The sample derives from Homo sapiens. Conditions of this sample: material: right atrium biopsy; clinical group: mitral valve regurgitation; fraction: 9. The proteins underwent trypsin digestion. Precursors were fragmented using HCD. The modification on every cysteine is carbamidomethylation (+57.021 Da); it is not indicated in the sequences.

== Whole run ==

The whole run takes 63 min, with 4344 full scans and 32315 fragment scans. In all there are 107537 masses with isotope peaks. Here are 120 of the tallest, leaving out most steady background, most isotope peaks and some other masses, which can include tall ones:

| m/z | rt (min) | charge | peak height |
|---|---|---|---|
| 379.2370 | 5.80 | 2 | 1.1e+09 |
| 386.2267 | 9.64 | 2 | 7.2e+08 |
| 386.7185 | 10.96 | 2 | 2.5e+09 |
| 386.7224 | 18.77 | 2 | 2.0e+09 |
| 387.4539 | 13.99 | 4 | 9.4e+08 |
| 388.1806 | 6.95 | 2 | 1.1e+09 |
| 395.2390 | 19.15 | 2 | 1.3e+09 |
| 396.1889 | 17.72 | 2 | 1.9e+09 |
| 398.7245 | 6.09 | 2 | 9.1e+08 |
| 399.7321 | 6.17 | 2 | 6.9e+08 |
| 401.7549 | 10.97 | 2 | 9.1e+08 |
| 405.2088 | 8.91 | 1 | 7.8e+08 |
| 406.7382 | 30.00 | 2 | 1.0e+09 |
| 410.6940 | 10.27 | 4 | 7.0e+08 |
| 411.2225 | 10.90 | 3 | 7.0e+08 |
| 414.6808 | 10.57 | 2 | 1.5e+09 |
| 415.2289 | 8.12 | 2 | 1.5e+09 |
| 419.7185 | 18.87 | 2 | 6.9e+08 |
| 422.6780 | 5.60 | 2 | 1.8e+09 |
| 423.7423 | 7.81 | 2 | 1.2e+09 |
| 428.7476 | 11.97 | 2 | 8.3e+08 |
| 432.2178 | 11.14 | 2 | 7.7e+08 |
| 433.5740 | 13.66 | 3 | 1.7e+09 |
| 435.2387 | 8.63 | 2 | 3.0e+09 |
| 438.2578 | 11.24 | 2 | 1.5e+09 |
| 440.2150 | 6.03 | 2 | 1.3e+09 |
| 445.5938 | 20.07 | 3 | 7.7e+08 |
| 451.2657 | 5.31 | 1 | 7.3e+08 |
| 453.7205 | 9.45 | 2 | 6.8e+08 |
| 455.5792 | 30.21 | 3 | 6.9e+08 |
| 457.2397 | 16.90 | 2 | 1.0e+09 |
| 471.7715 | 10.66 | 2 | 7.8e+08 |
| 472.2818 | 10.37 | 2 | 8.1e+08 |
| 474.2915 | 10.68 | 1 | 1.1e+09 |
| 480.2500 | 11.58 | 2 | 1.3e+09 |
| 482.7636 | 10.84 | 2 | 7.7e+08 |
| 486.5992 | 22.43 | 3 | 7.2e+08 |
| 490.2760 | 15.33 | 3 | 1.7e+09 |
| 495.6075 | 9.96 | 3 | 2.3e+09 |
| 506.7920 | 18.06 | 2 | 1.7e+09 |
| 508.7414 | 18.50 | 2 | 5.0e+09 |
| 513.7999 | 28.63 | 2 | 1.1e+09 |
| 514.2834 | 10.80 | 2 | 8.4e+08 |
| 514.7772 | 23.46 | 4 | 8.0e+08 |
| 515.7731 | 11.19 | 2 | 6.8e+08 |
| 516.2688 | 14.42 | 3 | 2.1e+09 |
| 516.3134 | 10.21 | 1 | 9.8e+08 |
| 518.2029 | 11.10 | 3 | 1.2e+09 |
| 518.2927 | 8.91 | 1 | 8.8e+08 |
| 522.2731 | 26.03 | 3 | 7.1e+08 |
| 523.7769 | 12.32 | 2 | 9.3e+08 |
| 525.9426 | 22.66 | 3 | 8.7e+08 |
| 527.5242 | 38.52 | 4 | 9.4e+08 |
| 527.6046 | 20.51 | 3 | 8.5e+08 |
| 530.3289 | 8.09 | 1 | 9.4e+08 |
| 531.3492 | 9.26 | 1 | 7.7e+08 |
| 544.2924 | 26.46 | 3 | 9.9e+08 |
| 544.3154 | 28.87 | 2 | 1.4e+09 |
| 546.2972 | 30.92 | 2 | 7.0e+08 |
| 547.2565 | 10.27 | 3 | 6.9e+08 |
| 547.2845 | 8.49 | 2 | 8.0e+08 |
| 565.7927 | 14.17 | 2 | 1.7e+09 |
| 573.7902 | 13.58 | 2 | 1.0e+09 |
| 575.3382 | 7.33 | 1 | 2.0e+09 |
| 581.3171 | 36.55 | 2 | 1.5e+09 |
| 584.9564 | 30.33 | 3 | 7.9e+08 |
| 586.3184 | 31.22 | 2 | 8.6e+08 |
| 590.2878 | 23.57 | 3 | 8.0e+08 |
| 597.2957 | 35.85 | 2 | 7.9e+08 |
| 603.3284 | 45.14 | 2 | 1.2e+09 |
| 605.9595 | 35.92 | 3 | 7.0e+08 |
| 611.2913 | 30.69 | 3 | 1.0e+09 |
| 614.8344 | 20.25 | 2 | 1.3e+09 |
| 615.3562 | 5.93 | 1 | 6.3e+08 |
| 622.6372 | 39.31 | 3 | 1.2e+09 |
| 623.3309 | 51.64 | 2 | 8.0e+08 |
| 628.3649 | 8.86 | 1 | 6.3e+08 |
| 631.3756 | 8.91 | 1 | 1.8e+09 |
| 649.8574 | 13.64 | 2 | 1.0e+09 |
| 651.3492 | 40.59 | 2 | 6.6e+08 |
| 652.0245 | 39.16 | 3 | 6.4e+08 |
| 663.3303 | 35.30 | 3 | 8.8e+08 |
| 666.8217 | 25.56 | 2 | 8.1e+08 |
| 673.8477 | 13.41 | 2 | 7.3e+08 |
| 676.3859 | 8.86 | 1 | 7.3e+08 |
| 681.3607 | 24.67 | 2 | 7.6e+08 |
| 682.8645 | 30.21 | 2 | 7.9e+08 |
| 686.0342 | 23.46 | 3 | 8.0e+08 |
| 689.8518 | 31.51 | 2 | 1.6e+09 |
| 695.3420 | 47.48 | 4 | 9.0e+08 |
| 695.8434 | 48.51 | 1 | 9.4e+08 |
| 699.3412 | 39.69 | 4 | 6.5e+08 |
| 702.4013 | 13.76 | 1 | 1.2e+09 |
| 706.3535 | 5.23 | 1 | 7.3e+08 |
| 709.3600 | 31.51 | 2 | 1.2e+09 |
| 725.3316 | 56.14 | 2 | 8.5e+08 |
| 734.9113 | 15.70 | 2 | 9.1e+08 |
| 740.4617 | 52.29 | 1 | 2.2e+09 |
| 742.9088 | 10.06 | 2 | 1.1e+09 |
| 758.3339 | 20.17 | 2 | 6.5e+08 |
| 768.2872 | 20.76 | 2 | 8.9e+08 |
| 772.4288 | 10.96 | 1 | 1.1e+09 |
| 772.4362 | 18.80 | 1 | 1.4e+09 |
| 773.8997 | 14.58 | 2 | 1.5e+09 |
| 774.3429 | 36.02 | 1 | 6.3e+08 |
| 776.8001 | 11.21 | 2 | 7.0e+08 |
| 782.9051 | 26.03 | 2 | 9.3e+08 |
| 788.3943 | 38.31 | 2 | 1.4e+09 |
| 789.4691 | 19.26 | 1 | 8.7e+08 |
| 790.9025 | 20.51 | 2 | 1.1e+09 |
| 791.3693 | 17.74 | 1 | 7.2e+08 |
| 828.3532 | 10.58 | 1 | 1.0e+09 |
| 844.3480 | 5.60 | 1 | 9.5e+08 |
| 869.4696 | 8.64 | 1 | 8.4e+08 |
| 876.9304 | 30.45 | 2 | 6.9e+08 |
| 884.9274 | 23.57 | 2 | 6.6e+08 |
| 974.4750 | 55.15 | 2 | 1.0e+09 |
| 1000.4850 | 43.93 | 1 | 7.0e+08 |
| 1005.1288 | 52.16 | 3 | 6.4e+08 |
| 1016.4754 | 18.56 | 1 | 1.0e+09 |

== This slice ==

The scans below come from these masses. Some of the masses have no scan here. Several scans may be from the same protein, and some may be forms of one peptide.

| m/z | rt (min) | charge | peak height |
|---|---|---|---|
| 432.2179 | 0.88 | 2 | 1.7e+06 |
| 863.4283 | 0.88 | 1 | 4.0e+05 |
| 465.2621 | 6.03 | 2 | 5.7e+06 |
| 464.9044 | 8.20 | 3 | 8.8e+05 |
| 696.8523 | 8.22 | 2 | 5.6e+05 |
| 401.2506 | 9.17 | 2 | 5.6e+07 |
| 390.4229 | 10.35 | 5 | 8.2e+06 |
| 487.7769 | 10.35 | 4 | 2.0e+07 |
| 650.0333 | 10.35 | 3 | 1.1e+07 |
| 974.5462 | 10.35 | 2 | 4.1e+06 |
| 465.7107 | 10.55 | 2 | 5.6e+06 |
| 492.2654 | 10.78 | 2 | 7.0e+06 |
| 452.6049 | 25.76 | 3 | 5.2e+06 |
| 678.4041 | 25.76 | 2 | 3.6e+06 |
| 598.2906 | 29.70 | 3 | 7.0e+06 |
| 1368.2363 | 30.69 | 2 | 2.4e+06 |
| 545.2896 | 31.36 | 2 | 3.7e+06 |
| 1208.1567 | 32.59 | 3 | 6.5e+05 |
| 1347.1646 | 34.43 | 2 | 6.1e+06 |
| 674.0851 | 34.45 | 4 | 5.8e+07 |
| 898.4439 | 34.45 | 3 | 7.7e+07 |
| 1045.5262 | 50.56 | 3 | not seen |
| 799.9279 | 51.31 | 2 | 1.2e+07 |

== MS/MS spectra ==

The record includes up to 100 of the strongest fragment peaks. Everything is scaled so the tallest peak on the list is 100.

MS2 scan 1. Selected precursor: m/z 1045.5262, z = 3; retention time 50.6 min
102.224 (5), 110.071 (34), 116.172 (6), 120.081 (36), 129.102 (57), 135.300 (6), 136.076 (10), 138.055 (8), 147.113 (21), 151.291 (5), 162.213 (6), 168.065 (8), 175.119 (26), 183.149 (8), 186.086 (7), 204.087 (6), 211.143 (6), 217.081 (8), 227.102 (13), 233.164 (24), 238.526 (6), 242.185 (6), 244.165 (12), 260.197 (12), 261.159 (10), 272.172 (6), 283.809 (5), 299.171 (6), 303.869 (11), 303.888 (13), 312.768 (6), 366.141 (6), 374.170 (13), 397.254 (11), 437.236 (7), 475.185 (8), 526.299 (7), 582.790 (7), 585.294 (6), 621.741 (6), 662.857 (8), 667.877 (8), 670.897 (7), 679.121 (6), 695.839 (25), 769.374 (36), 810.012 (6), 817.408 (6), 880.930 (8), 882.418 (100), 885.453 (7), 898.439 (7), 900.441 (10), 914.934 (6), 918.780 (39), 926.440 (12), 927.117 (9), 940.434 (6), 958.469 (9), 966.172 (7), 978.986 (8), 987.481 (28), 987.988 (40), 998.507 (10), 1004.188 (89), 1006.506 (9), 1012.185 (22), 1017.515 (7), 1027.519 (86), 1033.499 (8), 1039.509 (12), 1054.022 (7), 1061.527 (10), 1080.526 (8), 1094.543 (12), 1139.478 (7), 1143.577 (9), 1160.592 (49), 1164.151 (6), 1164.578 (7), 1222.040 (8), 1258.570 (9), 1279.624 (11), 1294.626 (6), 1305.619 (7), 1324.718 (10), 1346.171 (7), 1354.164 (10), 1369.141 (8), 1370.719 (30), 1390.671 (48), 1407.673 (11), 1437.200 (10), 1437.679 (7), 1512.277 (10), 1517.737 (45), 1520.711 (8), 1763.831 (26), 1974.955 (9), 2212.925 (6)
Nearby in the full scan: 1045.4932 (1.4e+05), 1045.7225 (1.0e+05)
Potential peptides:
1) LFSEVENKNVPLPEFPEHPFQEEHLK selected as M+1 (confidence 99%)
Peak annotations: 110.071 immonium H, 120.081 immonium F, 129.102 y1-18, 147.113 y1, 183.149 internal-PL-28, 211.143 internal-PL, 217.081 internal-SE, 227.102 internal-PE, 233.164 a2, 242.185 y2-18, 260.197 y2, 261.159 b2, 374.170 internal-PEF, 397.254 y3, 437.236 internal-PLPE, 526.299 y4, 582.790 y9^2+, 695.839 y11^2+, 769.374 y12^2+, 882.418 y14^2+, 958.469 y24^3+, 978.986 y16-17^2+, 987.481 y16^2+, 987.988 y16^2+ M+1, 1027.519 y8, 1039.509 parent-17^3+, 1054.022 b18^2+, 1061.527 b9, 1143.577 b10-17, 1160.592 b10, 1164.578 y9, 1279.624 y21^2+, 1369.141 b23^2+, 1370.719 b12, 1390.671 y11, 1437.200 y24^2+, 1437.679 b24^2+, 1520.711 y12-17, 1763.831 y14

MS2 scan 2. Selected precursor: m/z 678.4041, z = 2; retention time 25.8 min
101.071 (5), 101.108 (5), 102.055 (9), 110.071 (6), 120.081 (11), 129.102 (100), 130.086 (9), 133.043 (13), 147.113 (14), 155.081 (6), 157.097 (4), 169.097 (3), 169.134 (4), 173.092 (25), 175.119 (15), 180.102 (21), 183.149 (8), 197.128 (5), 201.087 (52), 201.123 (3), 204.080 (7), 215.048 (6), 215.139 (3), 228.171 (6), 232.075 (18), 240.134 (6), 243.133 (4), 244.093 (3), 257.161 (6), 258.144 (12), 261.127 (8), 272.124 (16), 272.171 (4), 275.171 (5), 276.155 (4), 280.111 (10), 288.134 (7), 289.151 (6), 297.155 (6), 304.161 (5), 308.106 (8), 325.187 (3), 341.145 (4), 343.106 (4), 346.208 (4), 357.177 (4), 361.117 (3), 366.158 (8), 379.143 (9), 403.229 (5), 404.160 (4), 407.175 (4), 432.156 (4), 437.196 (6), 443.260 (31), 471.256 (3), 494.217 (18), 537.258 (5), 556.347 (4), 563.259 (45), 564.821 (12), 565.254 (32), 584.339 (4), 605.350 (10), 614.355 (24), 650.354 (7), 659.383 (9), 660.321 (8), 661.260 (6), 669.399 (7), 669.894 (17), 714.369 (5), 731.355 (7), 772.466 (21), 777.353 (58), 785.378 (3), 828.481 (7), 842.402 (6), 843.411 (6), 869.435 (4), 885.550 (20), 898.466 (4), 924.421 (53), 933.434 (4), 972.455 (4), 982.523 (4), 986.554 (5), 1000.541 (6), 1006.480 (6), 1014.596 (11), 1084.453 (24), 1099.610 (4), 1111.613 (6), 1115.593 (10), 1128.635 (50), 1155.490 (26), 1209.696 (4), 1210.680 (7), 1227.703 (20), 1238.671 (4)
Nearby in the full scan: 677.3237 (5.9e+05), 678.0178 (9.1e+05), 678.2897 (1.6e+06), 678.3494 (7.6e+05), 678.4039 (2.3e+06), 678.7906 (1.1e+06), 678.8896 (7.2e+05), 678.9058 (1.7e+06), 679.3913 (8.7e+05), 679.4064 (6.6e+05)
Potential peptides:
1) KVNEILNRLEK (confidence 99%)
Peak annotations: 101.108 a1, 102.055 immonium E, 129.102 y1-18, 130.086 y1-17, 147.113 y1, 228.171 b2, 258.144 y2-18, 276.155 y2, 325.187 b3-17, 357.177 internal-NEI, 443.260 a4, 471.256 b4, 556.347 a5, 564.821 y9^2+, 584.339 b5, 605.350 b10^2+, 614.355 y10^2+, 659.383 y5, 669.399 parent-18^2+, 669.894 parent-17^2+, 772.466 y6, 885.550 y7, 1014.596 y8, 1111.613 y9-17, 1128.635 y9, 1209.696 b10, 1210.680 y10-17, 1227.703 y10

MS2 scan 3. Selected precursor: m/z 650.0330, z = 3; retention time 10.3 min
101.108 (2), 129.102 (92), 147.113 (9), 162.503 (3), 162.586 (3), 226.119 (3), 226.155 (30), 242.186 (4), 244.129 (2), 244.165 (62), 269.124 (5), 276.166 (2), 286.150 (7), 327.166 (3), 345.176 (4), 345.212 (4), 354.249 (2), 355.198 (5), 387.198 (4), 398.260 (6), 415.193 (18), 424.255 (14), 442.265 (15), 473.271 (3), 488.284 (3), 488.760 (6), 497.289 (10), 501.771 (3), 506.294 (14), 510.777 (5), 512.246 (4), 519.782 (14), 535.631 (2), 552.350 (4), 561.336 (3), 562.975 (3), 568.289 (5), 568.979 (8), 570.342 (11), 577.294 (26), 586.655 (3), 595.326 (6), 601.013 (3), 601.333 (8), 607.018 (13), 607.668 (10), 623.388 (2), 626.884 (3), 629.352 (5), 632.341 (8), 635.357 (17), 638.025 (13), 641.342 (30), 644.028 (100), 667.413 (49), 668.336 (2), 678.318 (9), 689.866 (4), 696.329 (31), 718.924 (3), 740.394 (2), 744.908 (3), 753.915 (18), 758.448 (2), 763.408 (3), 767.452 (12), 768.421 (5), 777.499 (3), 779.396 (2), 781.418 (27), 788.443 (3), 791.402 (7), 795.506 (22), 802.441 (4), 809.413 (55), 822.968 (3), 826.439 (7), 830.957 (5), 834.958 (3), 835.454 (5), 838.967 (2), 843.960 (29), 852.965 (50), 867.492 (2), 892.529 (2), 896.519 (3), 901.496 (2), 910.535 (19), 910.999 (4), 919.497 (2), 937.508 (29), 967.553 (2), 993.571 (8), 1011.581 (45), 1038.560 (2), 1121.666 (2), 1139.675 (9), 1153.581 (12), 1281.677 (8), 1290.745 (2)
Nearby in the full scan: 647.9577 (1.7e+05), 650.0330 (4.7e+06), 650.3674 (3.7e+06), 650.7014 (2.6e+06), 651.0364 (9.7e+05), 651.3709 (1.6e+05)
Potential peptides:
1) EREPPSIKTDKPKPTPK (confidence 99%)
Peak annotations: 101.108 immonium K, 129.102 y1-18, 147.113 y1, 226.155 y2-18, 242.186 internal-IK, 244.129 internal-DK, 244.165 y2, 269.124 b2-17, 286.150 b2, 327.166 internal-KTD-18, 345.176 internal-KTD, 345.212 y3, 354.249 internal-KPK, 387.198 a3, 398.260 y7^2+, 415.193 b3, 424.255 y4-18, 442.265 y4, 473.271 internal-KTDK, 497.289 y9-18^2+, 506.294 y9^2+, 510.777 b9-18^2+, 512.246 b4, 519.782 b9^2+, 552.350 y5-18, 561.336 y10-18^2+, 568.289 b10-18^2+, 570.342 y10^2+, 577.294 b10^2+, 607.018 y16^3+, 626.884 y11^2+, 632.341 b11-18^2+, 641.342 b11^2+, 644.028 parent-18^3+, 667.413 y6, 668.336 a6, 678.318 b6-18, 689.866 b12^2+, 696.329 b6, 718.924 y13^2+, 744.908 b13-18^2+, 753.915 b13^2+, 758.448 y14-18^2+, 767.452 y14^2+, 777.499 y7-18, 781.418 a7, 791.402 b7-18, 795.506 y7, 802.441 b14^2+, 809.413 b7, 822.968 y15-18^2+, 843.960 b15-18^2+, 852.965 b15^2+, 892.529 y8-18, 901.496 b16^2+, 910.535 y8, 919.497 b8-18, 937.508 b8, 993.571 y9-18, 1011.581 y9, 1038.560 b9, 1121.666 y10-18, 1139.675 y10, 1153.581 b10, 1281.677 b11

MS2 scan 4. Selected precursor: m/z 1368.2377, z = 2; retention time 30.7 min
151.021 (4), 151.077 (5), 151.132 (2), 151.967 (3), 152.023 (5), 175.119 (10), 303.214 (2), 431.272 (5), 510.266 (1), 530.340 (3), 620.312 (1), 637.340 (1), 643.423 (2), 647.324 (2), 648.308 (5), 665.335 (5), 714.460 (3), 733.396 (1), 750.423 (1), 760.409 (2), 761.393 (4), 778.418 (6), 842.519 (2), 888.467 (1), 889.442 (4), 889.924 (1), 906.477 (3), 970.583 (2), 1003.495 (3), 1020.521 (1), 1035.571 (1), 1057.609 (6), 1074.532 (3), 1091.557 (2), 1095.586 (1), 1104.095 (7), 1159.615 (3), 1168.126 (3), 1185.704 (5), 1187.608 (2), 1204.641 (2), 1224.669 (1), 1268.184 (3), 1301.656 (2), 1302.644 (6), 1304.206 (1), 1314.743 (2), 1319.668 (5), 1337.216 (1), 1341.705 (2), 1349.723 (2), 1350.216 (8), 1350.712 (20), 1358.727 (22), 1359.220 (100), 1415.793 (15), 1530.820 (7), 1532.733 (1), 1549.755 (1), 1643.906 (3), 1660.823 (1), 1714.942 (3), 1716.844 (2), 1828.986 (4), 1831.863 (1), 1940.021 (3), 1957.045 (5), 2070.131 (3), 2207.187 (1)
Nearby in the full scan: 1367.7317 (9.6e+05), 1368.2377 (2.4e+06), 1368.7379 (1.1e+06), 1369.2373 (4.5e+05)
Potential peptides:
1) QASIQHIQNAIDTEKSQQALVQKR selected as M+1 (confidence 99%)
Peak annotations: 175.119 y1, 303.214 y2, 431.272 y3, 510.266 b5-18, 530.340 y4, 637.340 a6, 643.423 y5, 647.324 b6-18, 648.308 b6-17, 665.335 b6, 714.460 y6, 750.423 a7, 760.409 b7-18, 761.393 b7-17, 778.418 b7, 842.519 y7, 888.467 b8-18, 906.477 b8, 970.583 y8, 1003.495 b9-17, 1020.521 b9, 1035.571 y18^2+, 1057.609 y9, 1074.532 b10-17, 1091.557 b10, 1095.586 y19-17^2+, 1104.095 y19^2+, 1159.615 y20-17^2+, 1168.126 y20^2+, 1185.704 y10, 1187.608 b11-17, 1204.641 b11, 1224.669 y21^2+, 1268.184 y22^2+, 1301.656 b12-18, 1302.644 b12-17, 1314.743 y11, 1319.668 b12, 1358.727 parent-18^2+, 1359.220 parent-17^2+, 1415.793 y12, 1530.820 y13, 1532.733 b14-17, 1549.755 b14, 1643.906 y14, 1660.823 b15-17, 1714.942 y15, 1828.986 y16, 1940.021 y17-17, 1957.045 y17, 2070.131 y18, 2207.187 y19

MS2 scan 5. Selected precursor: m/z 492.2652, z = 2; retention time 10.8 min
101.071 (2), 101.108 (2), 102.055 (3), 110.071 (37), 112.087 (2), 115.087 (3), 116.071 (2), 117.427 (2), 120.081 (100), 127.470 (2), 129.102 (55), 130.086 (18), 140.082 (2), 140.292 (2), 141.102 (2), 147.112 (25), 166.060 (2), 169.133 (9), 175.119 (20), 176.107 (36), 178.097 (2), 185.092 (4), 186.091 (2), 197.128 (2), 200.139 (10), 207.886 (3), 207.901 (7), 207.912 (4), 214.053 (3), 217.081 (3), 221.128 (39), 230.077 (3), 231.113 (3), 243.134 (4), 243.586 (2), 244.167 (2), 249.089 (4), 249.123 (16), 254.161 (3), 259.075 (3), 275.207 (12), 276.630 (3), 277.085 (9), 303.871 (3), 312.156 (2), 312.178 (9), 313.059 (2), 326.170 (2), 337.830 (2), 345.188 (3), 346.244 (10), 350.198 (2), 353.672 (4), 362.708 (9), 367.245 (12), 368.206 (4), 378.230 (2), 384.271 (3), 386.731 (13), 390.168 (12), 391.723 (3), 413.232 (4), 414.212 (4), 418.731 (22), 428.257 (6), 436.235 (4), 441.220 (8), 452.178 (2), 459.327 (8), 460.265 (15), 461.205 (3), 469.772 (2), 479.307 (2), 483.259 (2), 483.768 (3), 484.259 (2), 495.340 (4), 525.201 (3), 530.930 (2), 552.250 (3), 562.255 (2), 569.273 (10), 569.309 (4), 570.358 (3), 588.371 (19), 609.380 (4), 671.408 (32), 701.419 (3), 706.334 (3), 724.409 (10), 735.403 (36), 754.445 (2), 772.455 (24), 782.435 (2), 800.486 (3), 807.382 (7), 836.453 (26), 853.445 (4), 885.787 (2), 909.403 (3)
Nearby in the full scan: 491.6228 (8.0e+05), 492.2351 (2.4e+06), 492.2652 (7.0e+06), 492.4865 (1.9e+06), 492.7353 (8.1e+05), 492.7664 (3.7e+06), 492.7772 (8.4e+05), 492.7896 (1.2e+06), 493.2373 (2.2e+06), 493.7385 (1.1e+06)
Potential peptides:
1) FTM[Oxidation]ELAKK (confidence 99%)
Peak annotations: 101.108 immonium K, 102.055 immonium E, 120.081 immonium F, 129.102 y1-18, 130.086 y1-17, 147.112 y1, 221.128 a2, 231.113 b2-18, 249.123 b2, 275.207 y2, 346.244 y3, 368.206 y6^2+, 386.731 y7-64^2+, 390.168 internal-M[Oxidation]EL, 418.731 y7^2+, 459.327 y4, 460.265 parent-64^2+, 461.205 b4-64, 483.259 parent-18^2+, 525.201 b4, 570.358 y5-18, 588.371 y5, 671.408 y6-64, 735.403 y6, 772.455 y7-64, 836.453 y7
Probable co-eluting peptide: RPLKNDEL [z=2] - 254.161 b2, 367.245 b3, 495.340 b4, 609.380 b5, 724.409 b6, 853.445 b7

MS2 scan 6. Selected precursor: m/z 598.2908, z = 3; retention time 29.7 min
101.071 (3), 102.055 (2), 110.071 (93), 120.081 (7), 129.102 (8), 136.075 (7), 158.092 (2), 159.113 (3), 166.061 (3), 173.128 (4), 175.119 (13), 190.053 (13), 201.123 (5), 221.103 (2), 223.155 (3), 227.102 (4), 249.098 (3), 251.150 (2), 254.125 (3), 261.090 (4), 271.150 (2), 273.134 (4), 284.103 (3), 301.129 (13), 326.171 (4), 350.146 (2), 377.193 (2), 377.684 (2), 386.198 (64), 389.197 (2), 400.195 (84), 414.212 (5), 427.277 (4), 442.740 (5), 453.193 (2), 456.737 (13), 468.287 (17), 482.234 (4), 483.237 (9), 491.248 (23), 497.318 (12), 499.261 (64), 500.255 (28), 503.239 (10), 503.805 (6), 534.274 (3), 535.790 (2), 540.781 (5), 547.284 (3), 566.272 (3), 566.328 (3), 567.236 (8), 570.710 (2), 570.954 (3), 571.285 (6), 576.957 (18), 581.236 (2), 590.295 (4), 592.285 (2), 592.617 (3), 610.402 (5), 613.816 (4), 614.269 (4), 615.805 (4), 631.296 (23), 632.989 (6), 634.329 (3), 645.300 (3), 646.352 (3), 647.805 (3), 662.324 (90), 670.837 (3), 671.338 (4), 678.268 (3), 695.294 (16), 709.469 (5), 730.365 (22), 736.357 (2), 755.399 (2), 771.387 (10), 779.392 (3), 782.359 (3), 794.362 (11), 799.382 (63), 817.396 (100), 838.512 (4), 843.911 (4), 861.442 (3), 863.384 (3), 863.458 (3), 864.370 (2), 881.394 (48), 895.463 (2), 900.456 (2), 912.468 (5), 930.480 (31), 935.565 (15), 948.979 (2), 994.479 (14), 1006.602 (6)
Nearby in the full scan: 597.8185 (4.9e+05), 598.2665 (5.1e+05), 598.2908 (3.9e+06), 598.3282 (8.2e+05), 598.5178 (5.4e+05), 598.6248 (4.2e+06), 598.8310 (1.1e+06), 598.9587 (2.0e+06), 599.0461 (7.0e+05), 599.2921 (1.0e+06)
Potential peptides:
1) NRLDYHISVQNMM[Oxidation]R (confidence 75%)
2) NRLDYHISVQNM[Oxidation]MR (confidence 20%)
Peak annotations (best match): 101.071 immonium Q, 110.071 immonium H, 136.075 immonium Y, 158.092 y1-17, 173.128 internal-IS-28, 175.119 y1, 201.123 internal-IS, 223.155 internal-HI-28, 227.102 y3^2+, 251.150 internal-HI, 254.125 b2-17, 271.150 b2, 273.134 internal-YH-28, 301.129 internal-YH, 389.197 y3-64, 400.195 b6^2+, 414.212 internal-YHI, 453.193 y3, 456.737 b7^2+, 482.234 b4-17, 491.248 b8-18^2+, 499.261 b4, 500.255 b8^2+, 503.239 y4-64, 534.274 y9-64^2+, 540.781 b9-18^2+, 566.272 y9^2+, 567.236 y4, 576.957 parent-64^3+, 592.285 parent-18^3+, 592.617 parent-17^3+, 613.816 b10^2+, 615.805 y10-64^2+, 631.296 y5-64, 634.329 a5, 645.300 b5-17, 647.805 y10^2+, 662.324 b5, 670.837 b11^2+, 671.338 b11^2+ M+1, 678.268 y5-17, 695.294 y5, 730.365 y6-64, 736.357 b12^2+, 771.387 a6, 782.359 b6-17, 794.362 y6, 799.382 b6, 817.396 y7-64, 863.384 y7-18, 864.370 y7-17, 881.394 y7, 912.468 b7, 930.480 y8-64, 994.479 y8

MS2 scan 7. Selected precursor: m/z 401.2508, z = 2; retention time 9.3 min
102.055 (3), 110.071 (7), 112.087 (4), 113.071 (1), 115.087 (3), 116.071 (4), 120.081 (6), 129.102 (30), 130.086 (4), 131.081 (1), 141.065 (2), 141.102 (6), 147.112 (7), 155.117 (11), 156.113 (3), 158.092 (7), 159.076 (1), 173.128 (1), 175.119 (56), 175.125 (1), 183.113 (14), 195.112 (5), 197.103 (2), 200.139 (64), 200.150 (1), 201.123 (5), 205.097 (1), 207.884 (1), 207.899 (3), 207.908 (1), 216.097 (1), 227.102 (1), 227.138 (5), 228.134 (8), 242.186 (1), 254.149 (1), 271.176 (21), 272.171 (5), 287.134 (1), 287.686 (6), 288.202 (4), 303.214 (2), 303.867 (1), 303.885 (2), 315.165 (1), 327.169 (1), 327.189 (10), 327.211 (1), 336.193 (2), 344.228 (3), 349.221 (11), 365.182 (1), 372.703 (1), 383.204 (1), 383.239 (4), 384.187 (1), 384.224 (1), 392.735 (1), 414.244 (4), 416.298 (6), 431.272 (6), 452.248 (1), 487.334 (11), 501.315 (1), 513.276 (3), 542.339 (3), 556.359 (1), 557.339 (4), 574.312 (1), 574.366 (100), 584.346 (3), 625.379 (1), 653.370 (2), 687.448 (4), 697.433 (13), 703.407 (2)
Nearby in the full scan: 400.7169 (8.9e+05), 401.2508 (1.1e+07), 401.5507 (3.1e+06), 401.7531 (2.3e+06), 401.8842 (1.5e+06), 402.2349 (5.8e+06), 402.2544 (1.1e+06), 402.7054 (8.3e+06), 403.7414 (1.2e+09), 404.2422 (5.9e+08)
Potential peptides:
1) NISALKR (confidence 99%)
Peak annotations: 112.087 immonium R-17, 131.081 internal-SA-28, 141.065 internal-SA-18, 158.092 y1-17, 159.076 internal-SA, 173.128 internal-IS-28, 175.119 y1, 183.113 internal-IS-18, 200.139 a2, 201.123 internal-IS, 228.134 b2, 242.186 internal-LK, 287.686 y5^2+, 303.214 y2, 315.165 b3, 344.228 y6^2+, 392.735 parent-17^2+, 416.298 y3, 487.334 y4, 556.359 y5-18, 557.339 y5-17, 574.366 y5, 687.448 y6

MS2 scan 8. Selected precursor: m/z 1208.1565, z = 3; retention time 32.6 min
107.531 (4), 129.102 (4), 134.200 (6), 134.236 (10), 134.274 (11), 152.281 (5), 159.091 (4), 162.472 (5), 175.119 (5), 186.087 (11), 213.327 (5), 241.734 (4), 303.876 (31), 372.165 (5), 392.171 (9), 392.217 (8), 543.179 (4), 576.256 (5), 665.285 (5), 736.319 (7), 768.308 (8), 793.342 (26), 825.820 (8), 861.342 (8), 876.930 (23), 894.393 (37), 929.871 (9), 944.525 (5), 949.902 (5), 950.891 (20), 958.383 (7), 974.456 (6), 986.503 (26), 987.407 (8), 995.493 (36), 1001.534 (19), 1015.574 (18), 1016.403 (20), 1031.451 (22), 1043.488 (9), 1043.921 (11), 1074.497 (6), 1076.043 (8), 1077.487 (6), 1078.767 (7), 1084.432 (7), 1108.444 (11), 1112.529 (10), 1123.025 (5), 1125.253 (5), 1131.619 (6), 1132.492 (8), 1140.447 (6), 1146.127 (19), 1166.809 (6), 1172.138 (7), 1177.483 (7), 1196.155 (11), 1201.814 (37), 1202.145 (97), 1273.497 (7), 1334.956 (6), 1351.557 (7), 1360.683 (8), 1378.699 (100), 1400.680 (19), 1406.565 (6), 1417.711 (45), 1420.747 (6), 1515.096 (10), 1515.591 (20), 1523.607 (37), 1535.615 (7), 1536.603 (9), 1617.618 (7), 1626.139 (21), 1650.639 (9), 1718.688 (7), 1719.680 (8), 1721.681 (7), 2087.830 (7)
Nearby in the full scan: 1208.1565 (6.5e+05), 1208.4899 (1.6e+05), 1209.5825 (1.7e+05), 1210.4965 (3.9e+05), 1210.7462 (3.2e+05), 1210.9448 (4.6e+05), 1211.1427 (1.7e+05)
Potential peptides:
1) GQWGFPSCRPCVCNGHADECNTHTGACLGCR selected as M+1 (confidence 99%)
Peak annotations: 159.091 immonium W, 175.119 y1, 186.087 b2, 372.165 b3, 392.171 y3, 576.256 b5, 665.285 y5, 736.319 y6, 768.308 y13^2+, 793.342 y7, 825.820 y14^2+, 861.342 y15^2+, 894.393 y8, 929.871 y16^2+, 950.891 b16^2+, 958.383 y17^2+, 1031.451 y9, 1043.921 b18^2+, 1108.444 b19^2+, 1132.492 y10, 1146.127 y29^3+, 1201.814 parent-18^3+, 1202.145 parent-17^3+, 1273.497 y22^2+, 1351.557 y23^2+, 1406.565 y12, 1515.096 y26-17^2+, 1515.591 y26-17^2+ M+1, 1523.607 y26^2+, 1535.615 y13, 1650.639 y14, 1718.688 y29^2+, 1721.681 y15

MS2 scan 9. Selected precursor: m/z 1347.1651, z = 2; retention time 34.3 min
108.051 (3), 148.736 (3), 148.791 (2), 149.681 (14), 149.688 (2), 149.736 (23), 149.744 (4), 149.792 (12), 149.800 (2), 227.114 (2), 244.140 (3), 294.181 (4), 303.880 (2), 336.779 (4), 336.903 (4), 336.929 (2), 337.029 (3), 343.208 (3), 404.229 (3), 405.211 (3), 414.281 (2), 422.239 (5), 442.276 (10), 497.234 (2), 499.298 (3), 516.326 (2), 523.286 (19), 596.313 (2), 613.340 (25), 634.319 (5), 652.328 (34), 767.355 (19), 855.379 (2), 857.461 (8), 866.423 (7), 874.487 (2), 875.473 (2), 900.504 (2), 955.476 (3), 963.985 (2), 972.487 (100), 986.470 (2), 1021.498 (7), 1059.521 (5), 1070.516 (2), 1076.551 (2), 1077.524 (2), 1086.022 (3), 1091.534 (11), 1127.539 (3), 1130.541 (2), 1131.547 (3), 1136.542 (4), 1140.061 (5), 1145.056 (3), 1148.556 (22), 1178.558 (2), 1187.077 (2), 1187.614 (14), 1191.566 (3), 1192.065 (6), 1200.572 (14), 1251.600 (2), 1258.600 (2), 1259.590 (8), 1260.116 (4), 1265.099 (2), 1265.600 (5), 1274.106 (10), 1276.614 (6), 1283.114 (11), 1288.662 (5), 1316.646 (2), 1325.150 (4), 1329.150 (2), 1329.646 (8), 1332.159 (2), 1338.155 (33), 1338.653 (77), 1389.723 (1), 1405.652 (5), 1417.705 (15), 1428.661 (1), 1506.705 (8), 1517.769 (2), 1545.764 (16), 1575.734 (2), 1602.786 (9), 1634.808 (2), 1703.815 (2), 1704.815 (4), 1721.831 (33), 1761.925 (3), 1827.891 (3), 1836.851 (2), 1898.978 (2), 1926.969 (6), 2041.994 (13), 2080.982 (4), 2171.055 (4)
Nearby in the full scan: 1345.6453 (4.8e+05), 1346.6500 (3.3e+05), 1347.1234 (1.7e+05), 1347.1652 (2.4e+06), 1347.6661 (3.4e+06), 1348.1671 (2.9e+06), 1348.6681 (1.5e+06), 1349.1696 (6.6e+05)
Potential peptides:
1) SRVVGNPFDSKTEQGPQVDETQFK (confidence 99%)
Peak annotations: 227.114 b2-17, 244.140 b2, 294.181 y2, 343.208 b3, 404.229 y3-18, 405.211 y3-17, 414.281 a4, 422.239 y3, 442.276 b4, 499.298 b5, 523.286 y4, 596.313 b6-17, 613.340 b6, 634.319 y5-18, 652.328 y5, 767.355 y6, 857.461 b8, 866.423 y7, 963.985 b18^2+, 972.487 b9, 1021.498 b19^2+, 1059.521 b10, 1086.022 b20^2+, 1091.534 y9, 1127.539 b21-18^2+, 1130.541 y10-18, 1131.547 y10-18 M+1, 1136.542 b21^2+, 1148.556 y10, 1187.614 b11, 1191.566 b22-18^2+, 1192.065 b22-17^2+, 1200.572 b22^2+, 1258.600 y11-18, 1259.590 y11-17, 1265.099 b23-18^2+, 1265.600 b23-17^2+, 1274.106 b23^2+, 1276.614 y11, 1288.662 b12, 1338.155 parent-18^2+, 1338.653 parent-17^2+, 1405.652 y12, 1417.705 b13, 1506.705 y13, 1517.769 a14, 1545.764 b14, 1602.786 b15, 1634.808 y14, 1703.815 y15-18, 1704.815 y15-17, 1721.831 y15, 1827.891 b17, 1836.851 y16, 1898.978 a18, 1926.969 b18, 2041.994 b19, 2080.982 y18

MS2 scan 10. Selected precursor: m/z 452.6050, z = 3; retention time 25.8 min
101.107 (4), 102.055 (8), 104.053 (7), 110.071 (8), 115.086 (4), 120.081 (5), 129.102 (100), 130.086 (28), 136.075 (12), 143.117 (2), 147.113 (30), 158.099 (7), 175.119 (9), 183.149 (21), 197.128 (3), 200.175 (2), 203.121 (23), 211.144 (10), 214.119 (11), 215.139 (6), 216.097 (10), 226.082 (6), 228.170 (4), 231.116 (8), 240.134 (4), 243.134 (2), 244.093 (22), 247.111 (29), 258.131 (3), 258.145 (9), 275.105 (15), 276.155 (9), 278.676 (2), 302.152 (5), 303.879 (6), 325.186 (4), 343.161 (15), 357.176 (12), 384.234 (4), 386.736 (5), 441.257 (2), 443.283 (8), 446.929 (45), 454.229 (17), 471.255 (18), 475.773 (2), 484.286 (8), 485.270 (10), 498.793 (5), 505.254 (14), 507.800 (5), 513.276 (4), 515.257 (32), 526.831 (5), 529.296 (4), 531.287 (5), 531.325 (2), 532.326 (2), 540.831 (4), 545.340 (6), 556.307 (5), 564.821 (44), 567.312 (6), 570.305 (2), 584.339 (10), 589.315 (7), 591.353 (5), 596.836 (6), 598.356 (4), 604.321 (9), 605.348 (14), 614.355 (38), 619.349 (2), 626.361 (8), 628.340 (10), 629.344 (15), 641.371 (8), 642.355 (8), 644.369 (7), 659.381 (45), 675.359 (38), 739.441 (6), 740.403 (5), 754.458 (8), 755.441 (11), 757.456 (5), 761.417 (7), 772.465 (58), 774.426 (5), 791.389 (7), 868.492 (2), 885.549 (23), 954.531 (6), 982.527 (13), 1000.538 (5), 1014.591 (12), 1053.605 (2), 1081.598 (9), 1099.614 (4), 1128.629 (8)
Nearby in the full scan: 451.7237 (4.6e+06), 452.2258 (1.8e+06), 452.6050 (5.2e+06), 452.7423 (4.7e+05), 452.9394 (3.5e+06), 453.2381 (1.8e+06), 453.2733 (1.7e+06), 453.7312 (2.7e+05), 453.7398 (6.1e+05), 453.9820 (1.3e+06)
The same neutral mass as scan 2, at another charge and at about the same time. Shared peaks include scan 2's y2, y5, y6, y7, y8, y9, y9^2+ and y10^2+.
Potential peptides:
1) KVNEILNRLEK (confidence 99%)
Peak annotations: 101.107 a1, 102.055 immonium E, 129.102 y1-18, 130.086 y1-17, 147.113 y1, 200.175 a2, 211.144 b2-17, 214.119 internal-VN, 215.139 internal-EI-28, 216.097 internal-NE-28, 226.082 internal-NE-18, 228.170 b2, 243.134 internal-EI, 244.093 internal-NE, 258.145 y2-18, 276.155 y2, 325.186 b3-17, 343.161 internal-VNE, 357.176 internal-NEI, 384.234 internal-LNR, 386.736 y6^2+, 443.283 y7^2+, 446.929 parent-17^3+, 454.229 b4-17, 471.255 b4, 475.773 b8-17^2+, 484.286 b8^2+, 498.793 y8-18^2+, 507.800 y8^2+, 513.276 internal-NRLE, 540.831 b9^2+, 545.340 y4, 556.307 y9-17^2+, 564.821 y9^2+, 567.312 b5-17, 584.339 b5, 596.836 b10-17^2+, 605.348 b10^2+, 614.355 y10^2+, 641.371 y5-18, 642.355 y5-17, 659.381 y5, 754.458 y6-18, 755.441 y6-17, 772.465 y6, 885.549 y7, 1014.591 y8, 1128.629 y9

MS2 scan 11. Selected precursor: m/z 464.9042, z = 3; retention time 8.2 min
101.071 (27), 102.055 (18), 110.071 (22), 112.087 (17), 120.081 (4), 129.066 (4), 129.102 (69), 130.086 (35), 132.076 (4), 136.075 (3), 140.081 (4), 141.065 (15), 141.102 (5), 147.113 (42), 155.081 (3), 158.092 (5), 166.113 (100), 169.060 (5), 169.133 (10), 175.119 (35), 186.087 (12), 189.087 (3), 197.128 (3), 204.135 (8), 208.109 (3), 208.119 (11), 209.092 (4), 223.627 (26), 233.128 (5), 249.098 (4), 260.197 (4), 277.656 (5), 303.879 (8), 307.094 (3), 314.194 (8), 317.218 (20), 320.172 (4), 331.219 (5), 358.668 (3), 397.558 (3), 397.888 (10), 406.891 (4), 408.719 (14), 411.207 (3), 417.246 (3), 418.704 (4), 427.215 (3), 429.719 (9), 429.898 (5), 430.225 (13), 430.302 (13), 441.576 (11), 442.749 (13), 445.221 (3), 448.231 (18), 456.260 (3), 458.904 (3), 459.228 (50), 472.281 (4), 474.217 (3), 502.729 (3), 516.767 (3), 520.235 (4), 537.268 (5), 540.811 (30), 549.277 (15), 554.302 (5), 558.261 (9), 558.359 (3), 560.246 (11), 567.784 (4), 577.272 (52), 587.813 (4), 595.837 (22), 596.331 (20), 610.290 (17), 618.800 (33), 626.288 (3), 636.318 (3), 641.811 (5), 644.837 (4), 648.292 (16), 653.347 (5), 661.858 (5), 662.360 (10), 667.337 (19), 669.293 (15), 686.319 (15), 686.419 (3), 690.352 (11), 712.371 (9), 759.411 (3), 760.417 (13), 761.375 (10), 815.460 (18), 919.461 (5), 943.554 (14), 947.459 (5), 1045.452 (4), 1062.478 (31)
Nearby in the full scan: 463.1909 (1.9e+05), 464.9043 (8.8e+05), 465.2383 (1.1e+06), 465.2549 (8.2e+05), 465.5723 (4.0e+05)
Potential peptides:
1) RYQEIQEDRR (confidence 99%)
Peak annotations: 101.071 immonium Q, 102.055 immonium E, 112.087 immonium R-17, 136.075 immonium Y, 158.092 y1-17, 166.113 y2^2+, 175.119 y1, 223.627 y3^2+, 314.194 y2-17, 320.172 b2, 331.219 y2, 408.719 y6^2+, 448.231 b3, 458.904 parent-18^3+, 459.228 parent-17^3+, 537.268 y8^2+, 549.277 a4, 558.261 y4-17, 560.246 b4-17, 577.272 b4, 610.290 y9-17^2+, 618.800 y9^2+, 662.360 a5, 686.319 y5-17, 690.352 b5, 919.461 a7, 947.459 b7, 1045.452 b8-17, 1062.478 b8
Probable co-eluting peptide: ANQHKEQQLGLK [z=3] - 147.113 y1, 186.087 b2, 260.197 y2, 317.218 y3, 430.302 y4, 558.359 y5, 686.419 y6, 815.460 y7, 943.554 y8

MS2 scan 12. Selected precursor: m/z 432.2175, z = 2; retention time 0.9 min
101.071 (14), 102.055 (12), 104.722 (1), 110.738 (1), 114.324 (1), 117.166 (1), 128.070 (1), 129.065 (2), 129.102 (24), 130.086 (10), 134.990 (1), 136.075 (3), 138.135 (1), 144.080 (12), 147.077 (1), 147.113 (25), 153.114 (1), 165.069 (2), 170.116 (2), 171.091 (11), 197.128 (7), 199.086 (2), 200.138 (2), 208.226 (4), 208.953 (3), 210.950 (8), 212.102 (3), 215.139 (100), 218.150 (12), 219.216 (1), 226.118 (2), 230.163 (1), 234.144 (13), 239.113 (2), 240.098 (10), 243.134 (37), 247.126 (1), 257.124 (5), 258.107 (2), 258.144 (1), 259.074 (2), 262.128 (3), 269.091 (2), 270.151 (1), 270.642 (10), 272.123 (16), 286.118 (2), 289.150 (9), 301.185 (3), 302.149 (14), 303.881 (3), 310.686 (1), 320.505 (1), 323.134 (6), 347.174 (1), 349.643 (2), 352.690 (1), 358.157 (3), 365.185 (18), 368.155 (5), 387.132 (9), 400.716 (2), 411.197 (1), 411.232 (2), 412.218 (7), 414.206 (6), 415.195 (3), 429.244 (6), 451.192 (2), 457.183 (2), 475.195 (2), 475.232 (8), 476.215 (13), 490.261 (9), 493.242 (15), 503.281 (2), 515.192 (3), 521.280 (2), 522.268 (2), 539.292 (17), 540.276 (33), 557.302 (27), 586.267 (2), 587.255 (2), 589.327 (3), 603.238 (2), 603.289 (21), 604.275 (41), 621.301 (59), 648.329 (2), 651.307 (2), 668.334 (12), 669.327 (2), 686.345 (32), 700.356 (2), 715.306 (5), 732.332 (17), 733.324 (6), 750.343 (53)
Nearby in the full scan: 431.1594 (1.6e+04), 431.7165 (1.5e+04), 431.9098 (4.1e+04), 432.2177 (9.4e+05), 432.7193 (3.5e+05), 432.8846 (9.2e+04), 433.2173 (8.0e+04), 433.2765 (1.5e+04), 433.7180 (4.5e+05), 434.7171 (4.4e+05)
Potential peptides:
1) LEQQM[Oxidation]AK (confidence 99%)
Peak annotations: 101.071 immonium Q, 102.055 immonium E, 129.102 y1-18, 130.086 y1-17, 147.113 y1, 200.138 y2-18, 215.139 a2, 218.150 y2, 240.098 internal-EQ-18, 243.134 b2, 247.126 y4^2+, 257.124 internal-QQ, 258.107 internal-EQ, 301.185 y3-64, 347.174 y3-18, 365.185 y3, 429.244 y4-64, 475.195 internal-QQM[Oxidation]A, 475.232 y4-18, 476.215 y4-17, 493.242 y4, 557.302 y5-64, 604.275 y5-17, 621.301 y5, 686.345 y6-64, 732.332 y6-18, 733.324 y6-17, 750.343 y6

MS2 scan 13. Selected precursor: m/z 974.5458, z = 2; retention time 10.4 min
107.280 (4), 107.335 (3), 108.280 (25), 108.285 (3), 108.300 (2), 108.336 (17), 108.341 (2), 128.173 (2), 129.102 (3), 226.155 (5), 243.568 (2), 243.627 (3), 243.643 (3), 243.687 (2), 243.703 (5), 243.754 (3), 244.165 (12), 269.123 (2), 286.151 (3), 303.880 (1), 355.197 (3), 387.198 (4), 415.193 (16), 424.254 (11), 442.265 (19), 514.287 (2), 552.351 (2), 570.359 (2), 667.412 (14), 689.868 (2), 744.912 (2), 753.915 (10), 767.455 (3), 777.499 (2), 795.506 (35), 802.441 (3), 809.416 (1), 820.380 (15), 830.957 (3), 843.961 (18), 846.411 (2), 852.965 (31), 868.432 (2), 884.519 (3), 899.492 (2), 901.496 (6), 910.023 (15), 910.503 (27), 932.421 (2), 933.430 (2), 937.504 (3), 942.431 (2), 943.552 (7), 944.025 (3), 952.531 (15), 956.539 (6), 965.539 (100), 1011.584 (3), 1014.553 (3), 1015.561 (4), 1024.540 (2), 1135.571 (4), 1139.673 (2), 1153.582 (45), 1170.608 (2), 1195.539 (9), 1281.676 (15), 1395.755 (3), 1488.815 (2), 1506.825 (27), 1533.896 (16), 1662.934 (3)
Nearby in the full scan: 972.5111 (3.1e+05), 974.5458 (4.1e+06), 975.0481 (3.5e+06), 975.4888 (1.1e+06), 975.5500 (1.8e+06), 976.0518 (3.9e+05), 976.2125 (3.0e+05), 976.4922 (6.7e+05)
Same neutral mass as scan 3, at another charge and at about the same time. Recurring here: that scan's b16^2+, y2, y4, y6, y7, y9, y10 and y14^2+.
Potential peptides:
1) EREPPSIKTDKPKPTPK (confidence 99%)
Peak annotations: 129.102 y1-18, 226.155 y2-18, 244.165 y2, 269.123 b2-17, 286.151 b2, 387.198 a3, 415.193 b3, 424.254 y4-18, 442.265 y4, 552.351 y5-18, 570.359 y5, 667.412 y6, 689.868 b12^2+, 744.912 b13-18^2+, 753.915 b13^2+, 767.455 y14^2+, 777.499 y7-18, 795.506 y7, 802.441 b14^2+, 809.416 b7, 843.961 b15-18^2+, 852.965 b15^2+, 901.496 b16^2+, 910.023 y16^2+, 937.504 b8, 965.539 parent-18^2+, 1011.584 y9, 1135.571 b10-18, 1139.673 y10, 1153.582 b10, 1281.676 b11, 1488.815 b13-18, 1506.825 b13, 1533.896 y14, 1662.934 y15

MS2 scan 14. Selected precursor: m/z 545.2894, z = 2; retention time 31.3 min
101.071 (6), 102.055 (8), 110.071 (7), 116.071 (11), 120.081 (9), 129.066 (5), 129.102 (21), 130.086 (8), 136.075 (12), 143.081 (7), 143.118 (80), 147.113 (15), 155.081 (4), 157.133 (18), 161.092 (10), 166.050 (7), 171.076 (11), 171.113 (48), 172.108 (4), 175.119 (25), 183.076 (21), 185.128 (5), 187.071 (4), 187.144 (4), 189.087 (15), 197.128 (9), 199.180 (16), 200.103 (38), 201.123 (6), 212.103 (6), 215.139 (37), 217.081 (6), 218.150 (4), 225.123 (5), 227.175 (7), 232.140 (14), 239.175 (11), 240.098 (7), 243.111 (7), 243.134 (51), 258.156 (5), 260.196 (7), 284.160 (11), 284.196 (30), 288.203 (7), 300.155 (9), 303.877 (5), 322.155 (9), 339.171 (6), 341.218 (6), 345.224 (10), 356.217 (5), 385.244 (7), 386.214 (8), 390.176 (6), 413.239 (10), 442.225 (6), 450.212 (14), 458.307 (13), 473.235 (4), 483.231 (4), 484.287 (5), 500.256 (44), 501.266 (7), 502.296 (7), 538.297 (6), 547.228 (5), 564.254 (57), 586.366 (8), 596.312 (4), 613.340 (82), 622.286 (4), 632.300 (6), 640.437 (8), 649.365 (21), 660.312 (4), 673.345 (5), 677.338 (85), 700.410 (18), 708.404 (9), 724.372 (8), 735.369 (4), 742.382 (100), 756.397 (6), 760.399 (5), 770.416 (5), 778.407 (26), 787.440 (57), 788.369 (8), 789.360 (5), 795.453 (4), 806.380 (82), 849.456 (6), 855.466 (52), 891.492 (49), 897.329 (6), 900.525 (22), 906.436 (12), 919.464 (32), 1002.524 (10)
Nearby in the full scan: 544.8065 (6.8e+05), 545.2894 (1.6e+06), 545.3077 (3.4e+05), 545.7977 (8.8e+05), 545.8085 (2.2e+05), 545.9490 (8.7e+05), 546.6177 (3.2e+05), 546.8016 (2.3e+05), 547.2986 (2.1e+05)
Potential peptides:
1) GLLELNQM[Oxidation]R (confidence 99%)
Peak annotations: 101.071 immonium Q, 102.055 immonium E, 143.118 a2, 171.113 b2, 175.119 y1, 258.156 y2-64, 284.196 b3, 322.155 y2, 339.171 y5^2+, 356.217 internal-LLE, 385.244 a4, 386.214 y3-64, 413.239 b4, 450.212 y3, 500.256 y4-64, 547.228 y4-17, 564.254 y4, 613.340 y5-64, 660.312 y5-17, 677.338 y5, 742.382 y6-64, 788.369 y6-18, 789.360 y6-17, 806.380 y6, 855.466 y7-64, 919.464 y7
Probable co-eluting peptide: AQLEFNQIK [z=2] - 147.113 y1, 200.103 b2, 260.196 y2, 442.225 b4, 502.296 y4, 649.365 y5, 778.407 y6, 891.492 y7

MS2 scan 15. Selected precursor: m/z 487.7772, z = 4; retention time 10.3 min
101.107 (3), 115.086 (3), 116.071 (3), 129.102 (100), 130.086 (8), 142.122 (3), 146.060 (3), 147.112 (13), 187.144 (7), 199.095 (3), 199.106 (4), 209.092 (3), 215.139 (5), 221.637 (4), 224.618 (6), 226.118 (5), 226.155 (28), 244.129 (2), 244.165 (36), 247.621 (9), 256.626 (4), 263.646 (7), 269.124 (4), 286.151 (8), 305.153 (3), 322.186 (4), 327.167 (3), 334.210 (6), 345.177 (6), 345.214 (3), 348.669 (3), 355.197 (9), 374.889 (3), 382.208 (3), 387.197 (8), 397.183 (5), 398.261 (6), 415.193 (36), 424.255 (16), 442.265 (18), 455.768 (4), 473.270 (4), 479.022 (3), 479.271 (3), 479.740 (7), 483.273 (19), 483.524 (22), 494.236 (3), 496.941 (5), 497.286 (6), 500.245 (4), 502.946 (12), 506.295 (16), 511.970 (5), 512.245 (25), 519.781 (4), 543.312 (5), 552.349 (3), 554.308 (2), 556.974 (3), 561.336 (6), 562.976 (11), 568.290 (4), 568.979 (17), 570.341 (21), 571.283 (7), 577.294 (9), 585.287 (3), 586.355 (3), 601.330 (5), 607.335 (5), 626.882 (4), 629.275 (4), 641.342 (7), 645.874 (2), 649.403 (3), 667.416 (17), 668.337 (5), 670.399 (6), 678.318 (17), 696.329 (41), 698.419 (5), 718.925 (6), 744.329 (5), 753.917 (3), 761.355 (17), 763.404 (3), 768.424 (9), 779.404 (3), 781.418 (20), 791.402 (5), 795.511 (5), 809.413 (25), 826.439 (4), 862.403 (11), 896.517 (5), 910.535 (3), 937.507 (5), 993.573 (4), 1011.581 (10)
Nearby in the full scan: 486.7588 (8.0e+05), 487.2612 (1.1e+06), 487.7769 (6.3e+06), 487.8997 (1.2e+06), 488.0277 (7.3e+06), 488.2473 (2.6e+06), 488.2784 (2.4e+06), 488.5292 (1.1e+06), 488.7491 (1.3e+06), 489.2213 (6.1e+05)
Same neutral mass as scan 3, at another charge and at about the same time. Shared peaks include that scan's y7, y7^2+, y8, y9, y9^2+, y10^2+, y11^2+ and y13^2+.
Potential peptides:
1) EREPPSIKTDKPKPTPK (confidence 99%)
Peak annotations: 101.107 immonium K, 129.102 y1-18, 130.086 y1-17, 147.112 y1, 199.095 b3-18^2+, 199.106 internal-PT, 221.637 y4^2+, 226.155 y2-18, 244.129 internal-DK, 244.165 y2, 247.621 b4-18^2+, 256.626 b4^2+, 269.124 b2-17, 286.151 b2, 305.153 b5^2+, 327.167 internal-KTD-18, 334.210 y6^2+, 345.177 internal-KTD, 345.214 y3, 348.669 b6^2+, 387.197 a3, 397.183 b3-18, 398.261 y7^2+, 415.193 b3, 424.255 y4-18, 442.265 y4, 455.768 y8^2+, 473.270 internal-KTDK, 483.273 parent-18^4+, 483.524 parent-17^4+, 494.236 b4-18, 497.286 y9-18^2+, 502.946 b13^3+, 506.295 y9^2+, 511.970 y14^3+, 512.245 b4, 519.781 b9^2+, 552.349 y5-18, 561.336 y10-18^2+, 568.290 b10-18^2+, 568.979 b15^3+, 570.341 y10^2+, 577.294 b10^2+, 601.330 b16^3+, 626.882 y11^2+, 641.342 b11^2+, 649.403 y6-18, 667.416 y6, 668.337 a6, 670.399 y12^2+, 678.318 b6-18, 696.329 b6, 718.925 y13^2+, 753.917 b13^2+, 781.418 a7, 791.402 b7-18, 795.511 y7, 809.413 b7, 910.535 y8, 937.507 b8, 993.573 y9-18, 1011.581 y9

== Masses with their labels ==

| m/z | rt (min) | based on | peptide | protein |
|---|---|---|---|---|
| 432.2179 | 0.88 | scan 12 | LEQQM[Oxidation]AK | CORO1C |
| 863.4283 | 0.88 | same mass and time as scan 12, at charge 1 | LEQQM[Oxidation]AK | CORO1C |
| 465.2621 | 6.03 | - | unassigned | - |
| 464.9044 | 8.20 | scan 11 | RYQEIQEDRR | CCDC9B |
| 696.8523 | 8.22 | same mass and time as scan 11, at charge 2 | RYQEIQEDRR | CCDC9B |
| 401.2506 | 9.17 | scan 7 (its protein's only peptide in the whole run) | NISALKR | TBC1D9B (rests on one peptide) |
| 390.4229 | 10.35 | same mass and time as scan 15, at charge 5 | EREPPSIKTDKPKPTPK | TRDN |
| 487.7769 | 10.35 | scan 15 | EREPPSIKTDKPKPTPK | TRDN |
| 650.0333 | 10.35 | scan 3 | EREPPSIKTDKPKPTPK | TRDN |
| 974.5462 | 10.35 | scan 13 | EREPPSIKTDKPKPTPK | TRDN |
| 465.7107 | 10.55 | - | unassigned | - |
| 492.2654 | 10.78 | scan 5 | FTM[Oxidation]ELAKK | GLUD1 (or a close relative) |
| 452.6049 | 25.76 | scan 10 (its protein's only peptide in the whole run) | KVNEILNRLEK | CCDC25 (rests on one peptide) |
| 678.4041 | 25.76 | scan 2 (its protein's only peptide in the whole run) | KVNEILNRLEK | CCDC25 (rests on one peptide) |
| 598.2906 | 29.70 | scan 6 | NRLDYHISVQNMM[Oxidation]R (site uncertain) | ATP5PB |
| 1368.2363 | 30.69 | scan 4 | QASIQHIQNAIDTEKSQQALVQKR selected as M+1 | ATP5PB |
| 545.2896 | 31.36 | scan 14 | GLLELNQM[Oxidation]R | L3HYPDH |
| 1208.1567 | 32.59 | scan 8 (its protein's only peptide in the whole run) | GQWGFPSCRPCVCNGHADECNTHTGACLGCR selected as M+1 | LAMB2 (rests on one peptide) |
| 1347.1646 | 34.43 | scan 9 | SRVVGNPFDSKTEQGPQVDETQFK | ALDH2 |
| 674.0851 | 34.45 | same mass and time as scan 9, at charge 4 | SRVVGNPFDSKTEQGPQVDETQFK | ALDH2 |
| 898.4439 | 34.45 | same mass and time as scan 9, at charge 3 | SRVVGNPFDSKTEQGPQVDETQFK | ALDH2 |
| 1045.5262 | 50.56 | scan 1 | LFSEVENKNVPLPEFPEHPFQEEHLK selected as M+1 | IDE |
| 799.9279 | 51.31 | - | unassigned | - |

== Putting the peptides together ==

- Scans 4 and 6: 2 peptides of ATP synthase peripheral stalk subunit b, mitochondrial (ATP5PB, P24539). These scans cover residues 140-163 and 195-208 of its 256 residues.